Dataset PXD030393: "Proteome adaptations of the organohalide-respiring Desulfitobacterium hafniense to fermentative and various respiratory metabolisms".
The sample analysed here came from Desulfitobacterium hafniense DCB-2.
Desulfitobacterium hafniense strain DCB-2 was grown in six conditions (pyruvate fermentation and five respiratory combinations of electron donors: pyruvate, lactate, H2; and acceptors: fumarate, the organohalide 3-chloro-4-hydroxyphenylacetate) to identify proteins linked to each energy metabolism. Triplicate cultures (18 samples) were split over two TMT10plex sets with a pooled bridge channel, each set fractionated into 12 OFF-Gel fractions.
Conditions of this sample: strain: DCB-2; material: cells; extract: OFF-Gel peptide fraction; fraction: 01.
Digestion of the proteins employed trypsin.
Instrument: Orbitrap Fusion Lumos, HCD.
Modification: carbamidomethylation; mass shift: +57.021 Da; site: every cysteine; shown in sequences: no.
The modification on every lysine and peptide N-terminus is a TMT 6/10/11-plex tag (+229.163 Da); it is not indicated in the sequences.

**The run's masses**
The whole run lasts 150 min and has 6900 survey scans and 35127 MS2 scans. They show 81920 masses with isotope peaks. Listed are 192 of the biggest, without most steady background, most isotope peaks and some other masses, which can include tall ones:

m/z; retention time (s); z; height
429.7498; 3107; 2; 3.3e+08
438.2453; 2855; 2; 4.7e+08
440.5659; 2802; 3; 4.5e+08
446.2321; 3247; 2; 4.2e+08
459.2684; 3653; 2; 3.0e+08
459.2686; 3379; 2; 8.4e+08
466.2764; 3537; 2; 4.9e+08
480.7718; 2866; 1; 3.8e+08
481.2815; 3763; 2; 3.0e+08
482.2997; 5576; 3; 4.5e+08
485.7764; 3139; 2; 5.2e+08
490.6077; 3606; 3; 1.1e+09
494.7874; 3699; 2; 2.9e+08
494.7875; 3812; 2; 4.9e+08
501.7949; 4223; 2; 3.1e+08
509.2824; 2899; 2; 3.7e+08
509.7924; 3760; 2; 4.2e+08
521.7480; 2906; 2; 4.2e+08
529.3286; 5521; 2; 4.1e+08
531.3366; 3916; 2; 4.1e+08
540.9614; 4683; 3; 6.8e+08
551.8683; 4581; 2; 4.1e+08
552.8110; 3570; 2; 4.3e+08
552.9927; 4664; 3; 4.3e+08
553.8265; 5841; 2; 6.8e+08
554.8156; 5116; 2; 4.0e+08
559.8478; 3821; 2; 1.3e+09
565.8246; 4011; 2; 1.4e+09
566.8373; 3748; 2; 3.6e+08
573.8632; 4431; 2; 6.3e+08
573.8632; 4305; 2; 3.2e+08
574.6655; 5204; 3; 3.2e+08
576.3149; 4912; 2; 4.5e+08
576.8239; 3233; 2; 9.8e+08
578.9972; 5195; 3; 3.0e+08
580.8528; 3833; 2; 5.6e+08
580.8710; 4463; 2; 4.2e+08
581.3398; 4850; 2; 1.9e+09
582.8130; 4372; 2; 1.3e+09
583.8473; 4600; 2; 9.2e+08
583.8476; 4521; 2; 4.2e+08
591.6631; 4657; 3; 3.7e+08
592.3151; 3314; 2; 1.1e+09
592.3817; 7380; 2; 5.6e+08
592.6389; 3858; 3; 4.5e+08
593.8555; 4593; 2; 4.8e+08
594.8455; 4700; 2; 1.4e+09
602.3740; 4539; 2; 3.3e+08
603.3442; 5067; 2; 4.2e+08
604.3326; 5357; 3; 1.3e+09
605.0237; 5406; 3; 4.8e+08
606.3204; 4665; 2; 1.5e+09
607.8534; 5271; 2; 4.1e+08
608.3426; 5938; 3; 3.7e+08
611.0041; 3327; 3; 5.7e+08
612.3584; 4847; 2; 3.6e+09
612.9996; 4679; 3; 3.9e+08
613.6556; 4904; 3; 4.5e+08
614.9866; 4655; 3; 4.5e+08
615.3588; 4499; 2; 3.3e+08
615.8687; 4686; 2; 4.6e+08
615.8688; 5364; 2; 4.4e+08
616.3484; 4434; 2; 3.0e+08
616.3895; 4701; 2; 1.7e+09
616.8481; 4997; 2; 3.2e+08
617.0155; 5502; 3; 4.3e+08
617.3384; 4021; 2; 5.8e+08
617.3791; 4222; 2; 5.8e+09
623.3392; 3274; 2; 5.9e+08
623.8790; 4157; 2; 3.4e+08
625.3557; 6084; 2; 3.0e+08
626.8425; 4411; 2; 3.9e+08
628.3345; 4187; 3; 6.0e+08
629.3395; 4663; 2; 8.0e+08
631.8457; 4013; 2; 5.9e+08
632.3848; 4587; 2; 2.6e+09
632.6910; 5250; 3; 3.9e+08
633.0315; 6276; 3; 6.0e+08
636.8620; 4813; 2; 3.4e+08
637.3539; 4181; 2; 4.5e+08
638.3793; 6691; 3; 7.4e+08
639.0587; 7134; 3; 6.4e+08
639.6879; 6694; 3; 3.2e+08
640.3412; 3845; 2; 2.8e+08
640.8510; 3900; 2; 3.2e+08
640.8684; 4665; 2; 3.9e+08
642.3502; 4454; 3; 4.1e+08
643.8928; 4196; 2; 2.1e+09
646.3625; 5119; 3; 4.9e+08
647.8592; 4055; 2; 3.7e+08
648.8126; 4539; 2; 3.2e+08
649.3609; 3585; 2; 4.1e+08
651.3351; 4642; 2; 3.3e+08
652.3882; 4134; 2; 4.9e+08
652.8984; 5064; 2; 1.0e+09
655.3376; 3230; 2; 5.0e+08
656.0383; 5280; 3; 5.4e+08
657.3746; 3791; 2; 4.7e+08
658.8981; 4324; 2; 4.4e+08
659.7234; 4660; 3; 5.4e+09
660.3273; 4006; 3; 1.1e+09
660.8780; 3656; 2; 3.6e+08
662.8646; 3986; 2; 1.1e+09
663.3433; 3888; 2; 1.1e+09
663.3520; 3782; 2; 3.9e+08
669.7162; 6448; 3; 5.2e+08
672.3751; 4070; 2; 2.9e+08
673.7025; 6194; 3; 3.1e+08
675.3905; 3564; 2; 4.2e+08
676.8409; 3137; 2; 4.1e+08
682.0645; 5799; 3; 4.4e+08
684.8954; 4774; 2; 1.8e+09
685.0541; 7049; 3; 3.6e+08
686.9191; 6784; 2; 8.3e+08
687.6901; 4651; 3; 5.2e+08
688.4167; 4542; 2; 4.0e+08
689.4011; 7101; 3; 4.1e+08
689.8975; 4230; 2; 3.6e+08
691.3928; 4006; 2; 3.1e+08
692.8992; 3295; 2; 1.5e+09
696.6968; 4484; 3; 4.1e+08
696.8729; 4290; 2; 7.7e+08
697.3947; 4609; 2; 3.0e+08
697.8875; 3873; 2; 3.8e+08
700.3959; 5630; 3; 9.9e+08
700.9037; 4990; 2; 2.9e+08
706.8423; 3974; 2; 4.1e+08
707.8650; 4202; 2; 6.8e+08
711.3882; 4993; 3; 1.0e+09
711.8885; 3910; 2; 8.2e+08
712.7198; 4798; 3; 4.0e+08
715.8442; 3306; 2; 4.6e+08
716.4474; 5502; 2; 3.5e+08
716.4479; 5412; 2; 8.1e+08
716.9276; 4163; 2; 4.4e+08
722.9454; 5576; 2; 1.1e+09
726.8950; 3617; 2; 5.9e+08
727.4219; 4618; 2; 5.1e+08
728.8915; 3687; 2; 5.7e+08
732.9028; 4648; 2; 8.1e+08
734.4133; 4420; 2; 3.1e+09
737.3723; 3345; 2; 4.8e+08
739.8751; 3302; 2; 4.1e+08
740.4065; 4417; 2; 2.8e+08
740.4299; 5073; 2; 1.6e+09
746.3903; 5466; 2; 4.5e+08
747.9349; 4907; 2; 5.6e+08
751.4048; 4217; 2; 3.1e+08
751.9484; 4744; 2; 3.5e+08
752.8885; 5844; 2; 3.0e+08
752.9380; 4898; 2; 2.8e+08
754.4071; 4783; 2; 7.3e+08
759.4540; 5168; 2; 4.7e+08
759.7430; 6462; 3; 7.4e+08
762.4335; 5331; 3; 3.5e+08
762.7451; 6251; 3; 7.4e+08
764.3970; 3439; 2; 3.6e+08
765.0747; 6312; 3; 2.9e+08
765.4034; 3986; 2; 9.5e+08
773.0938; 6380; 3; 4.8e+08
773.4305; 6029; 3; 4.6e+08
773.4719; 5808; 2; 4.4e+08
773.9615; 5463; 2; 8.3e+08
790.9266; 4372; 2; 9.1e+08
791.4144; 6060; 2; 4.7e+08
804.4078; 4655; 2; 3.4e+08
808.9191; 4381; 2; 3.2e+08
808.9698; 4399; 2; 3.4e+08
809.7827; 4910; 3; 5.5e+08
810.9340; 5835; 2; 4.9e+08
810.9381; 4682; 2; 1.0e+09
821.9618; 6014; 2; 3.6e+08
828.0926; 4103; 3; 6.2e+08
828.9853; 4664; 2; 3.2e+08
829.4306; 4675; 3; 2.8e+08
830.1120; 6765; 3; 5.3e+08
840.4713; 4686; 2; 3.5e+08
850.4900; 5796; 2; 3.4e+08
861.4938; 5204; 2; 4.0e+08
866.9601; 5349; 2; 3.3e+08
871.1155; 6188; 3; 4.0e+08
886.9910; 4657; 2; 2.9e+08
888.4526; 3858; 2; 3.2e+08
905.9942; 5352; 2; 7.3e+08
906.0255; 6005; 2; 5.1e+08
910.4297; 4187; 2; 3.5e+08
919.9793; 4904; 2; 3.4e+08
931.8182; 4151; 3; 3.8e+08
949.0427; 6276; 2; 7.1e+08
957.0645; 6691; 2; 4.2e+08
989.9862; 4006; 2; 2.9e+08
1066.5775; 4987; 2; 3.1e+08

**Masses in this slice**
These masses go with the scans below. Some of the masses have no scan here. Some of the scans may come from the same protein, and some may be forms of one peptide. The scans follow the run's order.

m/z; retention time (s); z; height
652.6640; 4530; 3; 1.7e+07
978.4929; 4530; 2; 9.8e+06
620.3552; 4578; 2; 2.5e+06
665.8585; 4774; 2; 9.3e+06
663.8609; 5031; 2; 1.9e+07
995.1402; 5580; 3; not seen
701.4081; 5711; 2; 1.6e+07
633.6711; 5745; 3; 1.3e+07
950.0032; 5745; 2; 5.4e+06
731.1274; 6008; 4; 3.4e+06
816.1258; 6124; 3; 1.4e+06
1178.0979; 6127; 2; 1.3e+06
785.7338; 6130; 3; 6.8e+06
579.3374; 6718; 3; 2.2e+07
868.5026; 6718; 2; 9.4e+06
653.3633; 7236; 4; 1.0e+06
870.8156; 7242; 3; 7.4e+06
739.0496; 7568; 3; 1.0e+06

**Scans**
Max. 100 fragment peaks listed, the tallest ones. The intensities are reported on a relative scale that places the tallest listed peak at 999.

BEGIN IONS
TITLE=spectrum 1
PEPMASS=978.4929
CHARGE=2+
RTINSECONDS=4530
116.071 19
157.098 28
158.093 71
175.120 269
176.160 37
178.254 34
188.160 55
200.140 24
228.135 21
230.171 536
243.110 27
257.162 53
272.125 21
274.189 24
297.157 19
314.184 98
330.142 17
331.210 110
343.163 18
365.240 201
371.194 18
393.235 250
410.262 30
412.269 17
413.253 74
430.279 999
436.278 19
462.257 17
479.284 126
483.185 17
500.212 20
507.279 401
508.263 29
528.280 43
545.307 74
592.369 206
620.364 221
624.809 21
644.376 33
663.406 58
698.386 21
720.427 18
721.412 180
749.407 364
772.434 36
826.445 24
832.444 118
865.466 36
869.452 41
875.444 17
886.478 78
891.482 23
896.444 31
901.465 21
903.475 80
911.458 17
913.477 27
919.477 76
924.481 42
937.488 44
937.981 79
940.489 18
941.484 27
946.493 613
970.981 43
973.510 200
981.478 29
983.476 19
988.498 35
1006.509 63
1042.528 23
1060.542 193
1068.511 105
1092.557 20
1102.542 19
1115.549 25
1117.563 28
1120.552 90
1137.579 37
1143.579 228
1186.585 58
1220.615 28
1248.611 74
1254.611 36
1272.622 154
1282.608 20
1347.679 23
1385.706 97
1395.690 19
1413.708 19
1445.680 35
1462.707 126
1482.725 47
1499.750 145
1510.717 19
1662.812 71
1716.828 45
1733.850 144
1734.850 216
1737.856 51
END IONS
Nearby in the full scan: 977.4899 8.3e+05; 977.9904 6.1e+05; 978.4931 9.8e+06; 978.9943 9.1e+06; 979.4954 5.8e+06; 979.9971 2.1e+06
Interpreted peaks: y1 175.120; y2 274.189; y3 331.210; y4 430.279; y5 545.307; y6 644.376; y7 772.434; y8 886.478; y9 973.510; y10 1060.542; b1 393.235; b2 507.279; b3 620.364; b4 749.407; b5 896.444; b6 983.476; y1-17 158.093; y2-17 257.162; y3-17 314.184; y4-18 412.269; y4-17 413.253; y5-17 528.280; y8-17 869.452; y10-18 1042.528; y11-64 1143.579; y12-64 1272.622; y13-64 1385.706; y14-64 1499.750; b5-64 832.444; b6-64 919.477; b7-64 1006.509; b8-64 1120.552; b9-64 1248.611; b10-64 1347.679; b11-64 1462.707; a1 365.240; a2 479.284; a3 592.369; a4 721.412; precursor-64^2+ 946.493; internal VG 157.098; internal NL-28 200.140; internal NL 228.135; internal NQ 243.110; internal DVG 272.125; internal SNQ 330.142; internal QVD 343.163; internal VDVG 371.194; cleaved tag 230.171
What it could be: {"YNLEM[Oxidation]SSNQVDVGVR": 0.99}
Source protein: FAD-dependent protein C-terminal domain-containing protein (Dhaf_1155, B8G0Z9)

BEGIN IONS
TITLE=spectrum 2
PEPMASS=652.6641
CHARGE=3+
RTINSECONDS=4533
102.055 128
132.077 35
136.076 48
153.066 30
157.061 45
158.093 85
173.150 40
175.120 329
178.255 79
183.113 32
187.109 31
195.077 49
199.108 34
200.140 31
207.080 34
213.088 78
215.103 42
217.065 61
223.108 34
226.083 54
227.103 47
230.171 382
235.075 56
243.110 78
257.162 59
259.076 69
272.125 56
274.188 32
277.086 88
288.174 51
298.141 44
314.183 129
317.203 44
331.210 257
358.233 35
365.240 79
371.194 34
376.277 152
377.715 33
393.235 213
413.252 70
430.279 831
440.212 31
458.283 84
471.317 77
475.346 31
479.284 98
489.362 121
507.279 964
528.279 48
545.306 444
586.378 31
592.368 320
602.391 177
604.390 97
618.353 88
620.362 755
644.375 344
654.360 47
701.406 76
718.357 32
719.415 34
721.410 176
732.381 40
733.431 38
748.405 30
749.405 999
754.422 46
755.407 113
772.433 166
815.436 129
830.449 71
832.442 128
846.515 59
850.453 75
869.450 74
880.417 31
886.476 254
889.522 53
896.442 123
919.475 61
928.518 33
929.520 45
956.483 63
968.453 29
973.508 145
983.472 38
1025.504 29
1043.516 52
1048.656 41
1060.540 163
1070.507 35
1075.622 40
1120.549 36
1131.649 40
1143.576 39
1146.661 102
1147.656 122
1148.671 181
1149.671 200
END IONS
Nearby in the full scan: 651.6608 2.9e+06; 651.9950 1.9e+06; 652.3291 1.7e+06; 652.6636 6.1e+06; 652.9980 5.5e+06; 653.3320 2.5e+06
Same neutral mass as scan 1, in a different charge state and at about the same time. Recurring here: scan 1's y3, y4, y5, y6, y7, y8, y9 and y10.
Interpreted peaks: y1 175.120; y2 274.188; y3 331.210; y4 430.279; y5 545.306; y6 644.375; y7 772.433; y8 886.476; y9 973.508; y10 1060.540; b1 393.235; b2 507.279; b3 620.362; b4 749.405; b5 896.442; b6 983.472; b7 1070.507; y1-17 158.093; y2-17 257.162; y3-17 314.183; y4-17 413.252; y5-17 528.279; y7-18 754.422; y7-17 755.407; y7-18^2+ 377.715; y8-17 869.450; y9-17 956.483; y10-17 1043.516; y11-64 1143.576; b4-17 732.381; b5-64 832.442; b6-64 919.475; b8-64 1120.549; a1 365.240; a2 479.284; a3 592.368; a4 721.410; internal VD-28 187.109; internal M[Oxidation]S-28 207.080; internal VD 215.103; internal M[Oxidation]S-18 217.065; internal M[Oxidation]S 235.075; internal NQ 243.110; internal EM[Oxidation]-18 259.076; internal DVG 272.125; internal EM[Oxidation] 277.086; internal VDVG 371.194; immonium E 102.055; immonium Y 136.076; cleaved tag 230.171
What it could be: {"YNLEM[Oxidation]SSNQVDVGVR": 0.99}
Source protein: FAD-dependent protein C-terminal domain-containing protein (Dhaf_1155, B8G0Z9)
Probable co-eluting peptide: SVGLDEVK (2+, m/z 652.90): y1 376.277; y2 475.346; b4 586.378; y3 604.390; b5 701.406; y4 719.415; b6 830.449; y6 889.522; b7 929.520

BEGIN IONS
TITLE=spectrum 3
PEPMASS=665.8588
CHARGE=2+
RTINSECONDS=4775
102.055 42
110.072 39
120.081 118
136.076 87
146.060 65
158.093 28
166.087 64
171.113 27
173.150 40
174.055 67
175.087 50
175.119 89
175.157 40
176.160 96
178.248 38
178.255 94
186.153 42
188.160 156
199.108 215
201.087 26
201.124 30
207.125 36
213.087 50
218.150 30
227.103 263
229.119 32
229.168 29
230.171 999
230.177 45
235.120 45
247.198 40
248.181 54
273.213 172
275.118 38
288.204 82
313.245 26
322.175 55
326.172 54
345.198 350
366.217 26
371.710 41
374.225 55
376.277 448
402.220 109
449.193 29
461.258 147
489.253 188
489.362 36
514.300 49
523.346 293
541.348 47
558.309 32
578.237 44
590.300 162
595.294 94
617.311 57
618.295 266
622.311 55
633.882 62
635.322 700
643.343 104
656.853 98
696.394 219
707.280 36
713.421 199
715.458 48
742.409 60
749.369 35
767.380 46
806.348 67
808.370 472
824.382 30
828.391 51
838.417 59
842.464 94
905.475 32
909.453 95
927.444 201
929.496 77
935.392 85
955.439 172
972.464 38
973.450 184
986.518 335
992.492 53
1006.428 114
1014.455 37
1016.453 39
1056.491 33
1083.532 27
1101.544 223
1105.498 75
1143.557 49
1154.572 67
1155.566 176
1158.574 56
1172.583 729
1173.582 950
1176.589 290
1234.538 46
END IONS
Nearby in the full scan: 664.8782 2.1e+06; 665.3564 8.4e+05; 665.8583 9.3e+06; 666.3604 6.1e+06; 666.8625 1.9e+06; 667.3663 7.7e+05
Interpreted peaks: y1 376.277; y2 523.346; y3 713.421; y4 842.464; y5 929.496; y6 986.518; b1 345.198; b2 402.220; b3 489.253; b4 618.295; b5 808.370; b6 955.439; y3-17 696.394; a2 374.225; a3 461.258; a4 590.300; a6 927.444; precursor-18^2+ 656.853; immonium E 102.055; immonium F 120.081; cleaved tag 230.171
What it could be: {"DGSEW[Trp->Kynurenin]FK": 0.90}
Source protein: FAD-dependent protein C-terminal domain-containing protein (Dhaf_1155, B8G0Z9)

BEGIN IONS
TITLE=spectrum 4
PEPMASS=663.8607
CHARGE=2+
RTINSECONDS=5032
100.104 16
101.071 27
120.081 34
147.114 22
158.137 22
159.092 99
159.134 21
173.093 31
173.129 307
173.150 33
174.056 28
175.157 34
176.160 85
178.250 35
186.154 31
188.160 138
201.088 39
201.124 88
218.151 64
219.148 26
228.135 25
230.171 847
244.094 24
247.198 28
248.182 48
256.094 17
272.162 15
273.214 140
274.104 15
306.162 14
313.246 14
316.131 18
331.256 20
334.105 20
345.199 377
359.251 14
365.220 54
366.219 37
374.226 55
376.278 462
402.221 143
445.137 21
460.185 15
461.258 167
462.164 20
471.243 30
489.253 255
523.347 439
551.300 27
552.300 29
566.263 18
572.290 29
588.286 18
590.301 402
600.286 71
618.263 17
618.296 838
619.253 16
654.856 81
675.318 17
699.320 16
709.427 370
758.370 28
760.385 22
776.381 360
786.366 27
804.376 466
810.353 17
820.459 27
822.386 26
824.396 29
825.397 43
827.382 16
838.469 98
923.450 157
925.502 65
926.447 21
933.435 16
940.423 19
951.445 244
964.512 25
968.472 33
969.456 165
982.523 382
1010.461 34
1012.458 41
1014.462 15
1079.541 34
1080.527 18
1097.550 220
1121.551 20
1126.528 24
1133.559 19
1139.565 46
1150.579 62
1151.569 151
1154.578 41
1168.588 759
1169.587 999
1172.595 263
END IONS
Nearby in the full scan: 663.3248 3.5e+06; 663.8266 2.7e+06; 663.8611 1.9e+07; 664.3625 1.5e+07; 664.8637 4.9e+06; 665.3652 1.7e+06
Compared with scan 3, this peptide measures about 4.00 Da lighter. Recurring here: that scan's b1, b2, b3, b4, y1 and y2. Moved by the same mass: scan 3's b5 to 804.376, b6 to 951.445, y3 to 709.427, y4 to 838.469, y5 to 925.502.
Interpreted peaks: y1 376.278; y2 523.347; y3 709.427; y4 838.469; y5 925.502; y6 982.523; b1 345.199; b2 402.221; b3 489.253; b4 618.296; b5 804.376; b6 951.445; y1-17 359.251; y4-18 820.459; y6-18 964.512; b3-18 471.243; b4-18 600.286; b5-18 786.366; b6-18 933.435; a2 374.226; a3 461.258; a4 590.301; a5 776.381; a6 923.450; precursor-18^2+ 654.856; internal GSE-18 256.094; internal GSE 274.104; internal EW 316.131; internal GSEW 460.185; immonium F 120.081; immonium W 159.092; cleaved tag 230.171
What it could be: {"DGSEWFK": 0.99}
Source protein: FAD-dependent protein C-terminal domain-containing protein (Dhaf_1155, B8G0Z9)

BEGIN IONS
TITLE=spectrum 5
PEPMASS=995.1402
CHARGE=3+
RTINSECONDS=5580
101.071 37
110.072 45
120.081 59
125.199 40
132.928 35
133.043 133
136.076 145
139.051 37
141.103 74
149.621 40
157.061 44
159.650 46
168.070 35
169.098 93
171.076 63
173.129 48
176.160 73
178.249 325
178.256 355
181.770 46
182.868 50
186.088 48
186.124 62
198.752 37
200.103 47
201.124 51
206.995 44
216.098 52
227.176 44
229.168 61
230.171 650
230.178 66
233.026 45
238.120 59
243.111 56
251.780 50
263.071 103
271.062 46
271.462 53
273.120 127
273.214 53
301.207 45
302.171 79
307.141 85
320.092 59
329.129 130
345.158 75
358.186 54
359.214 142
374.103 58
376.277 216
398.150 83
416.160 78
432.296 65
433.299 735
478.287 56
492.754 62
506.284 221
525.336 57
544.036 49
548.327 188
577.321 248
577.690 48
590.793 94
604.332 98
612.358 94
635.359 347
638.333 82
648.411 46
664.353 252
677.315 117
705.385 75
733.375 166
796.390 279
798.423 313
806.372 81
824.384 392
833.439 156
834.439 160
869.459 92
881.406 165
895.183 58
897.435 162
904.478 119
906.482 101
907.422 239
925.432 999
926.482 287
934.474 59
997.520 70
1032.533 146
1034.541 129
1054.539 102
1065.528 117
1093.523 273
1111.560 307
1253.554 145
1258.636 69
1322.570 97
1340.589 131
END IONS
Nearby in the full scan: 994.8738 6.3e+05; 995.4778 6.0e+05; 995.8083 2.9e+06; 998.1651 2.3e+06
Interpreted peaks: y1 376.277; y2 433.299; y3 548.327; y4 635.359; y5 798.423; y6 869.459; y7 926.482; y8 997.520; y9 1054.539; y10 1111.560; y11 1258.636; b1 359.214; b2 506.284; b3 577.321; b4 664.353; b5 824.384; b6 925.432; b8 1093.523; b9 1253.554; b10 1340.589; b5-18 806.372; b6-18 907.422; b10-18 1322.570; a2 478.287; a5 796.390; a6 897.435; a8 1065.528; internal PA-28 141.103; internal PA 169.098; internal SI-28 173.129; internal GGA 186.088; internal AGA 200.103; internal SI 201.124; internal TN 216.098; internal GGAG 243.111; internal TNG 273.120; internal SIT 302.171; internal PAC 329.129; internal PACS 416.160; immonium F 120.081; immonium C(cam) 133.043; immonium Y 136.076; cleaved tag 230.171
What it could be: {"EFASCTPACSITNGFGGAGAYSDGK": 0.99}
Source protein: FAD-dependent protein C-terminal domain-containing protein (Dhaf_1155, B8G0Z9)

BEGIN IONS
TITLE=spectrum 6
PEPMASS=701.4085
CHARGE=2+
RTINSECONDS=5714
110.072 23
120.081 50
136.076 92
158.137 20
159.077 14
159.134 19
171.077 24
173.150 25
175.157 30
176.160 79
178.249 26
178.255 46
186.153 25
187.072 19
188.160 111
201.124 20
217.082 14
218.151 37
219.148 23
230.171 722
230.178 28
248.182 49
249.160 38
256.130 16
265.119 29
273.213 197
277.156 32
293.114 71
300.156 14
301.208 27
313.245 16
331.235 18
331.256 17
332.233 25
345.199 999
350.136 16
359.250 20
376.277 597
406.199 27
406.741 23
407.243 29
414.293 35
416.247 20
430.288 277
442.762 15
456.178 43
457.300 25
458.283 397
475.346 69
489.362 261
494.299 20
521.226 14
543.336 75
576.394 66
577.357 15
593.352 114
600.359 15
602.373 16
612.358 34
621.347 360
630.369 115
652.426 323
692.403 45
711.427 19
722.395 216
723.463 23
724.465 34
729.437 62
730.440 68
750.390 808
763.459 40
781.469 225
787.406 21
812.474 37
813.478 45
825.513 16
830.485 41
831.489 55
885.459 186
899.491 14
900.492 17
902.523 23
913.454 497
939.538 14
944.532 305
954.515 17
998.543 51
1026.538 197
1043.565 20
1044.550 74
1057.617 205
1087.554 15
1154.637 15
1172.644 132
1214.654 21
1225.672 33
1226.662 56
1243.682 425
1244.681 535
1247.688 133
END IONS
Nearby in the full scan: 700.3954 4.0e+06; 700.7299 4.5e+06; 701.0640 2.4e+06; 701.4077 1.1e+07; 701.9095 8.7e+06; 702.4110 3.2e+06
Interpreted peaks: y1 376.277; y2 489.362; y3 652.426; y4 781.469; y5 944.532; y6 1057.617; b1 345.199; b2 458.283; b3 621.347; b4 750.390; b5 913.454; b6 1026.538; y1-17 359.250; y4-18 763.459; a2 430.288; a3 593.352; a4 722.395; a5 885.459; a6 998.543; precursor-18^2+ 692.403; internal IY-28 249.160; internal YE-28 265.119; internal IY 277.156; internal YE 293.114; internal IYE 406.199; internal YEY 456.178; immonium Y 136.076; cleaved tag 230.171
What it could be: {"DIYEYLK": 0.99}
Source protein: FAD-dependent protein C-terminal domain-containing protein (Dhaf_1155, B8G0Z9)

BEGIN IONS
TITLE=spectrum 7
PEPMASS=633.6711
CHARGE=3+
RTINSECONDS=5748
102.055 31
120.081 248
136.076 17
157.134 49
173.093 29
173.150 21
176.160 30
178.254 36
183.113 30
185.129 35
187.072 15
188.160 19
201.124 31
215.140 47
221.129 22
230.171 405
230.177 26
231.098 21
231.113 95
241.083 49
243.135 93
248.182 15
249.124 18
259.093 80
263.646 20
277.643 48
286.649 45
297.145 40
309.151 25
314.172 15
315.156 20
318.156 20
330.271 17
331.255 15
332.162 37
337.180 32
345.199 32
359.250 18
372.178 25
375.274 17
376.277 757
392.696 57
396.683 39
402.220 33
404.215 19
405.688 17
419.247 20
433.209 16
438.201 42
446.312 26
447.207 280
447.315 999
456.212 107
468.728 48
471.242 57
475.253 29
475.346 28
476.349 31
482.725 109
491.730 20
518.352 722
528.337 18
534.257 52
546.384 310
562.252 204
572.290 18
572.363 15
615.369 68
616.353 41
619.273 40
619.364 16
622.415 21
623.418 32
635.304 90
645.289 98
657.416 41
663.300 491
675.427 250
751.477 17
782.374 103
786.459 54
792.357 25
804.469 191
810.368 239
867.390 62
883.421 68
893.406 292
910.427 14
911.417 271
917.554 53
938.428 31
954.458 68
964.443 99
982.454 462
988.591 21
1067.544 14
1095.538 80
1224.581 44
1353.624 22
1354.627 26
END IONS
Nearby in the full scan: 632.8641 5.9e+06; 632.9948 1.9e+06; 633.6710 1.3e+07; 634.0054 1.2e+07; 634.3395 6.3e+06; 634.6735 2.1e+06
Interpreted peaks: y1 376.277; y2 447.315; y3 546.384; y4 675.427; y5 804.469; y6 917.554; y7 988.591; b1 345.199; b2 402.220; b3 562.252; b4 663.300; b5 810.368; b6 911.417; b7 982.454; b8 1095.538; b9 1224.581; b10 1353.624; y1-17 359.250; y4-18 657.416; y5-18 786.459; b4-18 645.289; b5-18 792.357; b6-18 893.406; b7-18 964.443; a3 534.257; a4 635.304; a5 782.374; a6 883.421; a7 954.458; a8 1067.544; internal AL-28 157.134; internal TA 173.093; internal AL 185.129; internal LE-28 215.140; internal TF-28 221.129; internal EE-28 231.098; internal TF-18 231.113; internal EE-18 241.083; internal LE 243.135; internal TF 249.124; internal EE 259.093; internal ALE 314.172; internal LEE 372.178; immonium E 102.055; immonium F 120.081; cleaved tag 230.171; b10 M+1 1354.627
What it could be: {"DGCTFTALEEVAK": 0.99}
Source protein: NADPH-dependent FMN reductase (Dhaf_2588, B8FVA6)

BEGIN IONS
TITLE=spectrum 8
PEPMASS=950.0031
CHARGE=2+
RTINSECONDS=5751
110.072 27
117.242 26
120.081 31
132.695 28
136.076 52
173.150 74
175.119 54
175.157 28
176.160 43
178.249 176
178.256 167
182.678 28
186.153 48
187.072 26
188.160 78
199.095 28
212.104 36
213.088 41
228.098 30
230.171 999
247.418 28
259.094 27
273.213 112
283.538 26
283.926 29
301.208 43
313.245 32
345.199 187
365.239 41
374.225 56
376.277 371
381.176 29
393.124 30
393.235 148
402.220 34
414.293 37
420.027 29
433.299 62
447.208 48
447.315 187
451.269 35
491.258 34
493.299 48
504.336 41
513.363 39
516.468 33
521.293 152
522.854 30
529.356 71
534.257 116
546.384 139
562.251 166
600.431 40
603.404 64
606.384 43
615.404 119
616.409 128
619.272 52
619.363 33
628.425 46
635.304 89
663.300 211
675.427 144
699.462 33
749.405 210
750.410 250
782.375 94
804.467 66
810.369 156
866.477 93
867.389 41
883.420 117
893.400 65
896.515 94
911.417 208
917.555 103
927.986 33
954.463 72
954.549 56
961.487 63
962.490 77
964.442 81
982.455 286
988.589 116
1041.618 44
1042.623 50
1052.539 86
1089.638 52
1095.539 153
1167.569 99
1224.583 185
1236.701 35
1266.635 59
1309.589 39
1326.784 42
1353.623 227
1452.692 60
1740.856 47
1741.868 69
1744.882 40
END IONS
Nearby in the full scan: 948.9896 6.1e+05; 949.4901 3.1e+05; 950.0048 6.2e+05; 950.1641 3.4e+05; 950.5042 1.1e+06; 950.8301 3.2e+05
Same neutral mass as scan 7, in a different charge state and at about the same time. The peaks in common include that scan's b10, y1, y2, y3, y4, y5, y6 and y7.
Interpreted peaks: y1 376.277; y2 447.315; y3 546.384; y4 675.427; y5 804.467; y6 917.555; y7 988.589; y8 1089.638; y9 1236.701; b1 345.199; b2 402.220; b3 562.251; b4 663.300; b5 810.369; b6 911.417; b7 982.455; b8 1095.539; b9 1224.583; b10 1353.623; b11 1452.692; y3-17 529.356; b6-18 893.400; b7-18 964.442; a2 374.225; a3 534.257; a4 635.304; a5 782.375; a6 883.420; a7 954.463; internal EE 259.094; immonium F 120.081; cleaved tag 230.171
What it could be: {"DGCTFTALEEVAK": 0.99}
Source protein: NADPH-dependent FMN reductase (Dhaf_2588, B8FVA6)

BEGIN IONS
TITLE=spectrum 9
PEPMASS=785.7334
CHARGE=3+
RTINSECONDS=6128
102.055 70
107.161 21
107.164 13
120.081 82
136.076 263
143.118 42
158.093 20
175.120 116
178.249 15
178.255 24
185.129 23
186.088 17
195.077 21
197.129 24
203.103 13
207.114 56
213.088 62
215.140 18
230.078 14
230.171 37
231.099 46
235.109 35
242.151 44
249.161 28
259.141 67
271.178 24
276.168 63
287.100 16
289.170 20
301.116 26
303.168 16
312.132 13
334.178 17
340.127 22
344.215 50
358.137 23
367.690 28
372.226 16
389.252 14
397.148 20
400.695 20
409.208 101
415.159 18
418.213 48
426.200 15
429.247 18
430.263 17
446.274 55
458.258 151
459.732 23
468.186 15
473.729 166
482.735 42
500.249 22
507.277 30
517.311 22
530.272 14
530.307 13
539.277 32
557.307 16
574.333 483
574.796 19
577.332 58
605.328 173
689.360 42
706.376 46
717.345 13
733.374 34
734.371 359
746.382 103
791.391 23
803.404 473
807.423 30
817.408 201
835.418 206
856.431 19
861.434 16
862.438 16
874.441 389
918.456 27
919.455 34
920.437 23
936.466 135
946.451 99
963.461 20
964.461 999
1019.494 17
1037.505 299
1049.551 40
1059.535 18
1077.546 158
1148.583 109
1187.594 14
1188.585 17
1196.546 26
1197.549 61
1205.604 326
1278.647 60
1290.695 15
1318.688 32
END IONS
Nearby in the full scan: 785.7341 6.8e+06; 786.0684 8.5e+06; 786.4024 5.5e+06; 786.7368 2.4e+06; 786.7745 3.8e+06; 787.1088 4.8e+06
Interpreted peaks: y1 175.120; y2 276.168; y3 389.252; y4 446.274; y5 517.311; y6 574.333; y7 689.360; y8 746.382; y9 803.404; y10 874.441; y11 1037.505; y14 1278.647; b1 344.215; b2 458.258; b3 605.328; b4 734.371; b5 835.418; b6 964.461; b7 1077.546; b8 1148.583; b9 1205.604; b10 1318.688; y1-17 158.093; y2-17 259.141; y3-17 372.226; y4-17 429.247; y6-17 557.307; y10-18 856.431; y11-18 1019.494; b4-17 717.345; b5-18 817.408; b6-18 946.451; b7-18 1059.535; b9-18 1187.594; b9-17 1188.585; a2 430.263; a3 577.332; a4 706.376; a5 807.423; a6 936.466; a7 1049.551; a10 1290.695; internal IA 185.129; internal AGG 186.088; internal IT-18 197.129; internal ET-28 203.103; internal YA-28 207.114; internal ET-18 213.088; internal IT 215.140; internal GGD 230.078; internal ET 231.099; internal YA 235.109; internal IAG 242.151; internal GGDG 287.100; internal AGGD 301.116; internal GLY 334.178; immonium E 102.055; immonium F 120.081; immonium Y 136.076; cleaved tag 230.171
What it could be: {"NNFETEIAGLYAGGDGAGITR": 0.99}
Source protein: FAD-dependent protein C-terminal domain-containing protein (Dhaf_1155, B8G0Z9)

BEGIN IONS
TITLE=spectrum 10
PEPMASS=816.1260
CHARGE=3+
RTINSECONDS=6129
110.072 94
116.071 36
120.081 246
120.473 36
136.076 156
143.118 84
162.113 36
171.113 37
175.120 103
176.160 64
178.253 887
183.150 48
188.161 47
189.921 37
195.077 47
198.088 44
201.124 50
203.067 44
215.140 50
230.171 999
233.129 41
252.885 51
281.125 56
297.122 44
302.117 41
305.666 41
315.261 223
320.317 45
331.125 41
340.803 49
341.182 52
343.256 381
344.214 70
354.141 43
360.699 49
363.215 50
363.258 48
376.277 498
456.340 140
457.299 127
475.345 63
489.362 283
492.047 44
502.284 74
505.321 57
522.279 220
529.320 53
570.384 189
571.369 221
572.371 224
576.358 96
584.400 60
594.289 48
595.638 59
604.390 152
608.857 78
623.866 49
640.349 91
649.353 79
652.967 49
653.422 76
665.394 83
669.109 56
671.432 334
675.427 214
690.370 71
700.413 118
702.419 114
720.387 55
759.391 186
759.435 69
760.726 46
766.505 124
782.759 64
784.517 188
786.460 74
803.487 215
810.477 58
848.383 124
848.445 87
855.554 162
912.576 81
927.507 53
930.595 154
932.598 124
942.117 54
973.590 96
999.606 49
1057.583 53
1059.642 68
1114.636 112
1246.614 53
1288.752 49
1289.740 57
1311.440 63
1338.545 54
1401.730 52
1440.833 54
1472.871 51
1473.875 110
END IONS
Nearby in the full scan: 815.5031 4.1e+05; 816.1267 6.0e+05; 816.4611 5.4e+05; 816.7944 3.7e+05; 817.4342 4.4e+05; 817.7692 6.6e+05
Interpreted peaks: y1 376.277; y2 489.362; y3 604.390; y4 675.427; y5 803.487; y7 973.590; b1 344.214; b2 457.299; b3 570.384; b4 671.432; b5 784.517; b6 855.554; b7 912.576; b8 999.606; b9 1114.636; y5-17 786.460; y14-17^2+ 759.391; b4-18 653.422; b5-18 766.505; internal AGSD 331.125; cleaved tag 230.171
What it could be: {"NLLTIAGSDSSGGAGIQADLK": 0.99}
Source protein: Hydroxymethylpyrimidine/phosphomethylpyrimidine kinase (Dhaf_2522, B8FUD6)

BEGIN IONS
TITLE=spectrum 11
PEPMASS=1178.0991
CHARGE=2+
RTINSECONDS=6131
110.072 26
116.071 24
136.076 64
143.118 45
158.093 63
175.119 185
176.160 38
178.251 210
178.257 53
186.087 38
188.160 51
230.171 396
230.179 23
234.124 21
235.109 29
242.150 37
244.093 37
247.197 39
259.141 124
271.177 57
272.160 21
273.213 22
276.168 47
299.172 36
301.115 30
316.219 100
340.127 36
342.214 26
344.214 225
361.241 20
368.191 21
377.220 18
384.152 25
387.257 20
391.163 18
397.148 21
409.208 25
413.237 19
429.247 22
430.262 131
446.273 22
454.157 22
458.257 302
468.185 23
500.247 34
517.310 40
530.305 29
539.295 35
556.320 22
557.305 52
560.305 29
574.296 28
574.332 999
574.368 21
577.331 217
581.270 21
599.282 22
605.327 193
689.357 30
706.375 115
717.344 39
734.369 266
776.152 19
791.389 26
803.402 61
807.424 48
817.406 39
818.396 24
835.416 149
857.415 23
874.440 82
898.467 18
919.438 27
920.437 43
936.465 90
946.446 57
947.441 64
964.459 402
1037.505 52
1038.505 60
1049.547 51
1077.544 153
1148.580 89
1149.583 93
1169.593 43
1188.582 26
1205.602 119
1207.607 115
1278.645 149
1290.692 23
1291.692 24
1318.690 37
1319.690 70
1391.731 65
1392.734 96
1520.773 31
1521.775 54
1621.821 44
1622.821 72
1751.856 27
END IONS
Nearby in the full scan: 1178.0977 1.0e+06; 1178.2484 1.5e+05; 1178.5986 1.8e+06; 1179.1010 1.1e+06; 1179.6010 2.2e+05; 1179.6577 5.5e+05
The same neutral mass as scan 9, at another charge and at about the same time. The peaks in common include that scan's y4, y5, y6, y7, y9, y10, y11 and y14.
Interpreted peaks: y1 175.119; y2 276.168; y4 446.273; y5 517.310; y6 574.332; y7 689.357; y9 803.402; y10 874.440; y11 1037.505; y13 1207.607; y14 1278.645; y15 1391.731; y16 1520.773; y17 1621.821; b1 344.214; b2 458.257; b3 605.327; b4 734.369; b5 835.416; b6 964.459; b7 1077.544; b8 1148.580; b9 1205.602; b10 1318.690; y1-17 158.093; y2-17 259.141; y4-17 429.247; y6-18 556.320; y6-17 557.305; y10-17 857.415; b4-17 717.344; b5-18 817.406; b5-17 818.396; b6-18 946.446; b6-17 947.441; b9-17 1188.582; a1 316.219; a2 430.262; a3 577.331; a4 706.375; a5 807.424; a6 936.465; a7 1049.547; a10 1290.692; precursor-17^2+ 1169.593; internal AGG 186.087; internal YA 235.109; internal IAG 242.150; internal DGA 244.093; internal GIT 272.160; internal GAGI 299.172; internal AGGD 301.115; internal NFE 391.163; immonium Y 136.076; cleaved tag 230.171; y11 M+1 1038.505; b8 M+1 1149.583; a10 M+1 1291.692; y15 M+1 1392.734; y16 M+1 1521.775; y17 M+1 1622.821
What it could be: {"NNFETEIAGLYAGGDGAGITR": 0.99}
Source protein: FAD-dependent protein C-terminal domain-containing protein (Dhaf_1155, B8G0Z9)

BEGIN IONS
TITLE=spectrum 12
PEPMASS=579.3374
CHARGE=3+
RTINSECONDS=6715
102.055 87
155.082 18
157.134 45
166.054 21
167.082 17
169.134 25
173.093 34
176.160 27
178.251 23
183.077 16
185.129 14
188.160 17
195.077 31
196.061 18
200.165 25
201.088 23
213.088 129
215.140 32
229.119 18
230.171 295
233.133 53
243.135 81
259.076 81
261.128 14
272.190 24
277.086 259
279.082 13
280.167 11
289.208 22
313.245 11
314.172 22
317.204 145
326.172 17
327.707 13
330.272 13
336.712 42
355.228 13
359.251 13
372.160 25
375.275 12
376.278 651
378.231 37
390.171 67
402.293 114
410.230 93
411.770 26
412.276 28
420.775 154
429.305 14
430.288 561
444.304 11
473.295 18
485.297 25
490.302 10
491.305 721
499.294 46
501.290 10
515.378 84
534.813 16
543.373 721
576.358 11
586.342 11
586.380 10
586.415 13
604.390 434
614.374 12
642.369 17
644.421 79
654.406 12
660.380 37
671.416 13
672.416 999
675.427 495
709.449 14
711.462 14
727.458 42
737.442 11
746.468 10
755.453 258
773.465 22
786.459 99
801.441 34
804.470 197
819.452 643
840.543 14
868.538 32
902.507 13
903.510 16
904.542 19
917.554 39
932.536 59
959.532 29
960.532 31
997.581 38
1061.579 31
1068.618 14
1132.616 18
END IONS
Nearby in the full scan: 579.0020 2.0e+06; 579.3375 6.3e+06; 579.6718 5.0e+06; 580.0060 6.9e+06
Interpreted peaks: y1 376.278; y2 491.305; y3 604.390; y4 675.427; y5 804.470; y6 917.554; b1 317.204; b2 430.288; b3 543.373; b4 672.416; b5 819.452; b6 932.536; b7 1061.579; b8 1132.616; y1-17 359.251; y2-18 473.295; y3-18 586.380; y5-18 786.459; b2-18 412.276; b4-18 654.406; b5-64 755.453; b5-18 801.441; b6-64 868.538; b7-64 997.581; b8-64 1068.618; a1 289.208; a2 402.293; a3 515.378; a4 644.421; a6 904.542; internal AL-28 157.134; internal EA-28 173.093; internal EA-18 183.077; internal AL 185.129; internal EA 201.088; internal IE-28 215.140; internal LD 229.119; internal M[Oxidation]I-28 233.133; internal IE 243.135; internal EM[Oxidation]-18 259.076; internal M[Oxidation]I 261.128; internal EM[Oxidation] 277.086; internal IEA 314.172; internal IEM[Oxidation]-18 372.160; internal IEM[Oxidation] 390.171; immonium E 102.055; cleaved tag 230.171
What it could be: {"SIIEM[Oxidation]IEALDK": 0.99}
Source protein: FAD-dependent protein C-terminal domain-containing protein (Dhaf_1155, B8G0Z9)

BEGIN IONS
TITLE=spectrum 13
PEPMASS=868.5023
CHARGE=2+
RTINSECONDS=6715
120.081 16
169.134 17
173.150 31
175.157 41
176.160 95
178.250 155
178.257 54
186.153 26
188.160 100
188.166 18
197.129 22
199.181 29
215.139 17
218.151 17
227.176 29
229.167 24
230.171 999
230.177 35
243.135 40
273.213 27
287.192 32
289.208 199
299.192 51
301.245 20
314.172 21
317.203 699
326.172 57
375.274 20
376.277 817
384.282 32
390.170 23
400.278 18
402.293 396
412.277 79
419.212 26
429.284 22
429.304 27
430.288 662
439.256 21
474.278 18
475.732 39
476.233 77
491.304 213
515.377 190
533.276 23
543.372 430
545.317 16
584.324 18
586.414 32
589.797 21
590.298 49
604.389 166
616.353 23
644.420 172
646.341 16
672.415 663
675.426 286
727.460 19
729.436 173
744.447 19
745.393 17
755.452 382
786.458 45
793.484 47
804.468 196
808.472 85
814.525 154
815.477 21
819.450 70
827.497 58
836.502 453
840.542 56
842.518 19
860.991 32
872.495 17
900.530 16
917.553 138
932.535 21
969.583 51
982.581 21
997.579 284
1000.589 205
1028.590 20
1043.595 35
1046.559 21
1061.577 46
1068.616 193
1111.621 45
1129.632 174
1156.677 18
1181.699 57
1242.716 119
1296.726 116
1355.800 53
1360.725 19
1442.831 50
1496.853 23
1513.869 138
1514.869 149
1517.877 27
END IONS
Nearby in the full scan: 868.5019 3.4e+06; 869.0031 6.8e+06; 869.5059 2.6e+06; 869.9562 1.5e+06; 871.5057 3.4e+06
Same neutral mass as scan 12, at another charge and at about the same time. Shared peaks include that scan's b6, b7, y1, y2, y3, y4, y5 and y6.
Interpreted peaks: y1 376.277; y2 491.304; y3 604.389; y4 675.426; y5 804.468; y6 917.553; b1 317.203; b2 430.288; b3 543.372; b4 672.415; b5 819.450; b6 932.535; b7 1061.577; b10 1360.725; y2-17 474.278; y5-18 786.458; y6-17 900.530; y7-64 1000.589; y8-64 1129.632; y9-64 1242.716; y10-64 1355.800; b2-18 412.277; b5-64 755.452; b7-64 997.579; b8-64 1068.616; b9-64 1181.699; b10-64 1296.726; a1 289.208; a2 402.293; a3 515.377; a4 644.420; precursor-64^2+ 836.502; internal II-28 199.181; internal IE-28 215.139; internal II 227.176; internal IE 243.135; internal IEA 314.172; internal IEM[Oxidation] 390.170; cleaved tag 230.171
What it could be: {"SIIEM[Oxidation]IEALDK": 0.99}
Source protein: FAD-dependent protein C-terminal domain-containing protein (Dhaf_1155, B8G0Z9)

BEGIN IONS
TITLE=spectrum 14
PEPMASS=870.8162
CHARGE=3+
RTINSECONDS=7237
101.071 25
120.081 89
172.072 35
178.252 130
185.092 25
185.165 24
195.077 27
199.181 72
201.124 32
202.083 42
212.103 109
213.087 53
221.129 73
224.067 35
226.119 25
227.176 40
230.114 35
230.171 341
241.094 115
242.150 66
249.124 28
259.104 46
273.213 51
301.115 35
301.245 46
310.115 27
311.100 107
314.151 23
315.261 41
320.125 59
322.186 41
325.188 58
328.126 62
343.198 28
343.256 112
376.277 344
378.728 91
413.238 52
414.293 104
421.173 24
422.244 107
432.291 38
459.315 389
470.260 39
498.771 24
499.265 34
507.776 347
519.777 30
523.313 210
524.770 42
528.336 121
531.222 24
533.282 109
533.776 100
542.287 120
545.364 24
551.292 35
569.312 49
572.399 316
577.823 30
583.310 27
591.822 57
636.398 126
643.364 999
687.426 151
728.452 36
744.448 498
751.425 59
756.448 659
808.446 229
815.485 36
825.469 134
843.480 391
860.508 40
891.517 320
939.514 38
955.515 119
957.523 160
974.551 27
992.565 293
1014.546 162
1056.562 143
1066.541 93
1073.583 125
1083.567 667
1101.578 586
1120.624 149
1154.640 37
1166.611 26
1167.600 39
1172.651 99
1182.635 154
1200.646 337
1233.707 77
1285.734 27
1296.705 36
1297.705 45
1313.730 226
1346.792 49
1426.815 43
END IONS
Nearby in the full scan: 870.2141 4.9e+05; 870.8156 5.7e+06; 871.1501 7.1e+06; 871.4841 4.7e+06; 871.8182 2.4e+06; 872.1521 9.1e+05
Interpreted peaks: y1 376.277; y2 523.313; y3 636.398; y4 751.425; y5 808.446; y6 955.515; y7 1056.562; y9 1297.705; b1 343.256; b2 414.293; b3 528.336; b4 643.364; b5 756.448; b6 843.480; b7 957.523; b8 1014.546; b9 1101.578; b10 1200.646; b11 1313.730; b12 1426.815; y2-64 459.315; y3-64 572.399; y4-64 687.426; y5-64 744.448; y6-64 891.517; y7-64 992.565; y7-18^2+ 519.777; y8-64 1120.624; y8-18 1166.611; y8-17 1167.600; y9-64 1233.707; y10-64 1346.792; b6-18 825.469; b7-18 939.514; b9-18 1083.567; b10-18 1182.635; b11-17 1296.705; a1 315.261; a5 728.452; a6 815.485; a9 1073.583; a10 1172.651; a11 1285.734; internal NG 172.072; internal LL-28 199.181; internal LS 201.124; internal SN 202.083; internal QT-18 212.103; internal TF-28 221.129; internal LL 227.176; internal QT 230.114; internal SNG-18 241.094; internal LQ 242.150; internal TF 249.124; internal SNG 259.104; internal AND 301.115; internal FGD 320.125; internal LQT-18 325.188; internal LQT 343.198; internal TFGD 421.173; immonium Q 101.071; immonium F 120.081; cleaved tag 230.171
What it could be: {"LANDLSNGSVLLQTFGDIM[Oxidation]K": 0.99}
Source protein: FAD-dependent protein C-terminal domain-containing protein (Dhaf_1155, B8G0Z9)

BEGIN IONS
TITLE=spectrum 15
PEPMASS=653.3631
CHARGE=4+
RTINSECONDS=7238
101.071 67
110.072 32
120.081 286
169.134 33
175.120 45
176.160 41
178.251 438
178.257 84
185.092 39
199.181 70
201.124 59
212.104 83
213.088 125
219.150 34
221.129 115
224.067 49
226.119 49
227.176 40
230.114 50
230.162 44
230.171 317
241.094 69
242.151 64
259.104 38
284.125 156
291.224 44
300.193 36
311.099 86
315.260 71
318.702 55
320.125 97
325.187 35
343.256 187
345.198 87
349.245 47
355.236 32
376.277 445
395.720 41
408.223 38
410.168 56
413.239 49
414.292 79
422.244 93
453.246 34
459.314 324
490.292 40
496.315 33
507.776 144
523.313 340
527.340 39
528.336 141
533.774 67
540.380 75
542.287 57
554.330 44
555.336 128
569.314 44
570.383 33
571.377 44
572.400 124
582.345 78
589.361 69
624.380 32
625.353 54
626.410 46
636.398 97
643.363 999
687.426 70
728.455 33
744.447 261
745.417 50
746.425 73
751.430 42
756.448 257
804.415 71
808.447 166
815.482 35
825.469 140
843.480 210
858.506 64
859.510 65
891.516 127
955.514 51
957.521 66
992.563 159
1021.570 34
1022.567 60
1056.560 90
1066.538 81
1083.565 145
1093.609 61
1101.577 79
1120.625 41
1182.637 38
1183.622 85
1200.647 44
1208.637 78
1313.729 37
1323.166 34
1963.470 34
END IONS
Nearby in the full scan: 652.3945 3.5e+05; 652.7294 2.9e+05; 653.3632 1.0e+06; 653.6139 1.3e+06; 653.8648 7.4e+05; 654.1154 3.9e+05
Same neutral mass as scan 14, in a different charge state and at about the same time. The peaks in common include scan 14's b11, y1, y2, y3, y4, y5, y6 and y7.
Interpreted peaks: y1 376.277; y2 523.313; y3 636.398; y3^2+ 318.702; y4 751.430; y5 808.447; y6 955.514; y7 1056.560; b1 343.256; b2 414.292; b3 528.336; b4 643.363; b5 756.448; b6 843.480; b7 957.521; b9 1101.577; b10 1200.647; b11 1313.729; y2-64 459.314; y3-64 572.400; y4-64 687.426; y5-64 744.447; y5-18^2+ 395.720; y6-64 891.516; y7-64 992.563; y8-64 1120.625; y11-18^2+ 746.425; b4-18 625.353; b6-18 825.469; b9-18 1083.565; b10-18 1182.637; b10-17 1183.622; a1 315.260; a5 728.455; a6 815.482; internal LL-28 199.181; internal LS 201.124; internal QT-18 212.104; internal LL 227.176; internal QT 230.114; internal SNG-18 241.094; internal LQ 242.151; internal SNG 259.104; internal SVL 300.193; internal FGD 320.125; internal LLQ 355.236; immonium Q 101.071; immonium F 120.081; cleaved tag 230.171
What it could be: {"LANDLSNGSVLLQTFGDIM[Oxidation]K": 0.99}
Source protein: FAD-dependent protein C-terminal domain-containing protein (Dhaf_1155, B8G0Z9)

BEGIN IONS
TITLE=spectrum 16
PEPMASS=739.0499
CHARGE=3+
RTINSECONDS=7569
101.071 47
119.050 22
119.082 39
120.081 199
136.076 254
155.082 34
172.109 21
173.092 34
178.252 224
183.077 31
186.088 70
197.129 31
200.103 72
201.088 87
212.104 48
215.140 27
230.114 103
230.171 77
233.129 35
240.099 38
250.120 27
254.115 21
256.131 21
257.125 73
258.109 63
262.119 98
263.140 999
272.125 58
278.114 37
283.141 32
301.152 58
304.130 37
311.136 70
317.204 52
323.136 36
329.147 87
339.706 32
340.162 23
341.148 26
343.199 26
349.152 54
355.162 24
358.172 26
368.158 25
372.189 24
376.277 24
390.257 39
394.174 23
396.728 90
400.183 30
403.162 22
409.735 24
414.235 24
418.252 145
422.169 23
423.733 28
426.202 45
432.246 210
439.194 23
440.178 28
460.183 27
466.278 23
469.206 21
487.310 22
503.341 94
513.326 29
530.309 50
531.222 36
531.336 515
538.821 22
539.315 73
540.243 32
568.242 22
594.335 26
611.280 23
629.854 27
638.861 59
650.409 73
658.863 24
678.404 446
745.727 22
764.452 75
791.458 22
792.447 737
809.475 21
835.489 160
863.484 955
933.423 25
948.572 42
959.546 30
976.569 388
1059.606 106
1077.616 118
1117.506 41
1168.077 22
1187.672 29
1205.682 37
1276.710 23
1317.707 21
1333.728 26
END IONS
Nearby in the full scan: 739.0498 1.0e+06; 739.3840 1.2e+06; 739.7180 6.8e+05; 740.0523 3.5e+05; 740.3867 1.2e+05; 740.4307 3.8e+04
Interpreted peaks: y2 263.140; y3 426.202; y4 540.243; y5 611.280; b1 317.204; b2 418.252; b3 531.336; b4 678.404; b5 792.447; b6 863.484; b7 976.569; b8 1077.616; b9 1205.682; b10 1276.710; b11 1333.728; b3-18 513.326; b7-17 959.546; b8-18 1059.606; b9-18 1187.672; a2 390.257; a3 503.341; a4 650.409; a5 764.452; a6 835.489; a7 948.572; internal QA-28 172.109; internal AE-28 173.092; internal AE-18 183.077; internal NA 186.088; internal TL-18 197.129; internal QA 200.103; internal AE 201.088; internal TQ-18 212.104; internal TL 215.140; internal TQ 230.114; internal GAE-18 240.099; internal NY-28 250.120; internal AEA-18 254.115; internal QAG 257.125; internal GAE 258.109; internal FN 262.119; internal AEA 272.125; internal NY 278.114; internal TQA-18 283.141; internal TQA 301.152; internal AGAE 329.147; internal ITQ 343.199; internal ANY 349.152; internal TQAG 358.172; internal AITQ 414.235; immonium Q 101.071; immonium F 120.081; immonium Y 136.076; cleaved tag 230.171
What it could be: {"STLFNAITQAGAEAANYPF": 0.99}
Source protein: Ribosome-binding ATPase YchF (ychF, B8G0J5)

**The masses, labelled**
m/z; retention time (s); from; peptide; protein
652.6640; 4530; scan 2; YNLEM[Oxidation]SSNQVDVGVR; FAD-dependent protein C-terminal domain-containing protein (B8G0Z9)
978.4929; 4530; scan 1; YNLEM[Oxidation]SSNQVDVGVR; FAD-dependent protein C-terminal domain-containing protein (B8G0Z9)
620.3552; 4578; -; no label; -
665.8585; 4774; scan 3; DGSEW[Trp->Kynurenin]FK; FAD-dependent protein C-terminal domain-containing protein (B8G0Z9)
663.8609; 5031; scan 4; DGSEWFK; FAD-dependent protein C-terminal domain-containing protein (B8G0Z9)
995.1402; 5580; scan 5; EFASCTPACSITNGFGGAGAYSDGK; FAD-dependent protein C-terminal domain-containing protein (B8G0Z9)
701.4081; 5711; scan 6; DIYEYLK; FAD-dependent protein C-terminal domain-containing protein (B8G0Z9)
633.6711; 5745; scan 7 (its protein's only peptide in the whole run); DGCTFTALEEVAK; NADPH-dependent FMN reductase (B8FVA6) (rests on one peptide)
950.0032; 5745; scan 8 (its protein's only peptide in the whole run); DGCTFTALEEVAK; NADPH-dependent FMN reductase (B8FVA6) (rests on one peptide)
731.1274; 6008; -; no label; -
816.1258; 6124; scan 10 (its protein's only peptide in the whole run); NLLTIAGSDSSGGAGIQADLK; Hydroxymethylpyrimidine/phosphomethylpyrimidine kinase (B8FUD6) (rests on one peptide)
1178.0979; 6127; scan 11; NNFETEIAGLYAGGDGAGITR; FAD-dependent protein C-terminal domain-containing protein (B8G0Z9)
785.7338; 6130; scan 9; NNFETEIAGLYAGGDGAGITR; FAD-dependent protein C-terminal domain-containing protein (B8G0Z9)
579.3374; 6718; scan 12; SIIEM[Oxidation]IEALDK; FAD-dependent protein C-terminal domain-containing protein (B8G0Z9)
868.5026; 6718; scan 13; SIIEM[Oxidation]IEALDK; FAD-dependent protein C-terminal domain-containing protein (B8G0Z9)
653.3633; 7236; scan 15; LANDLSNGSVLLQTFGDIM[Oxidation]K; FAD-dependent protein C-terminal domain-containing protein (B8G0Z9)
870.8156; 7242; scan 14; LANDLSNGSVLLQTFGDIM[Oxidation]K; FAD-dependent protein C-terminal domain-containing protein (B8G0Z9)
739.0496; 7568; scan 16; STLFNAITQAGAEAANYPF; ychF

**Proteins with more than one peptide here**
- Scans 1, 2, 3, 4, 5, 6, 9, 11, 12, 13, 14 and 15: 7 peptides of FAD-dependent protein C-terminal domain-containing protein (Dhaf_1155, B8G0Z9). These scans cover residues 63-87, 168-174, 222-228, 234-248, 342-361, 398-408 and 436-456 of its 477 residues.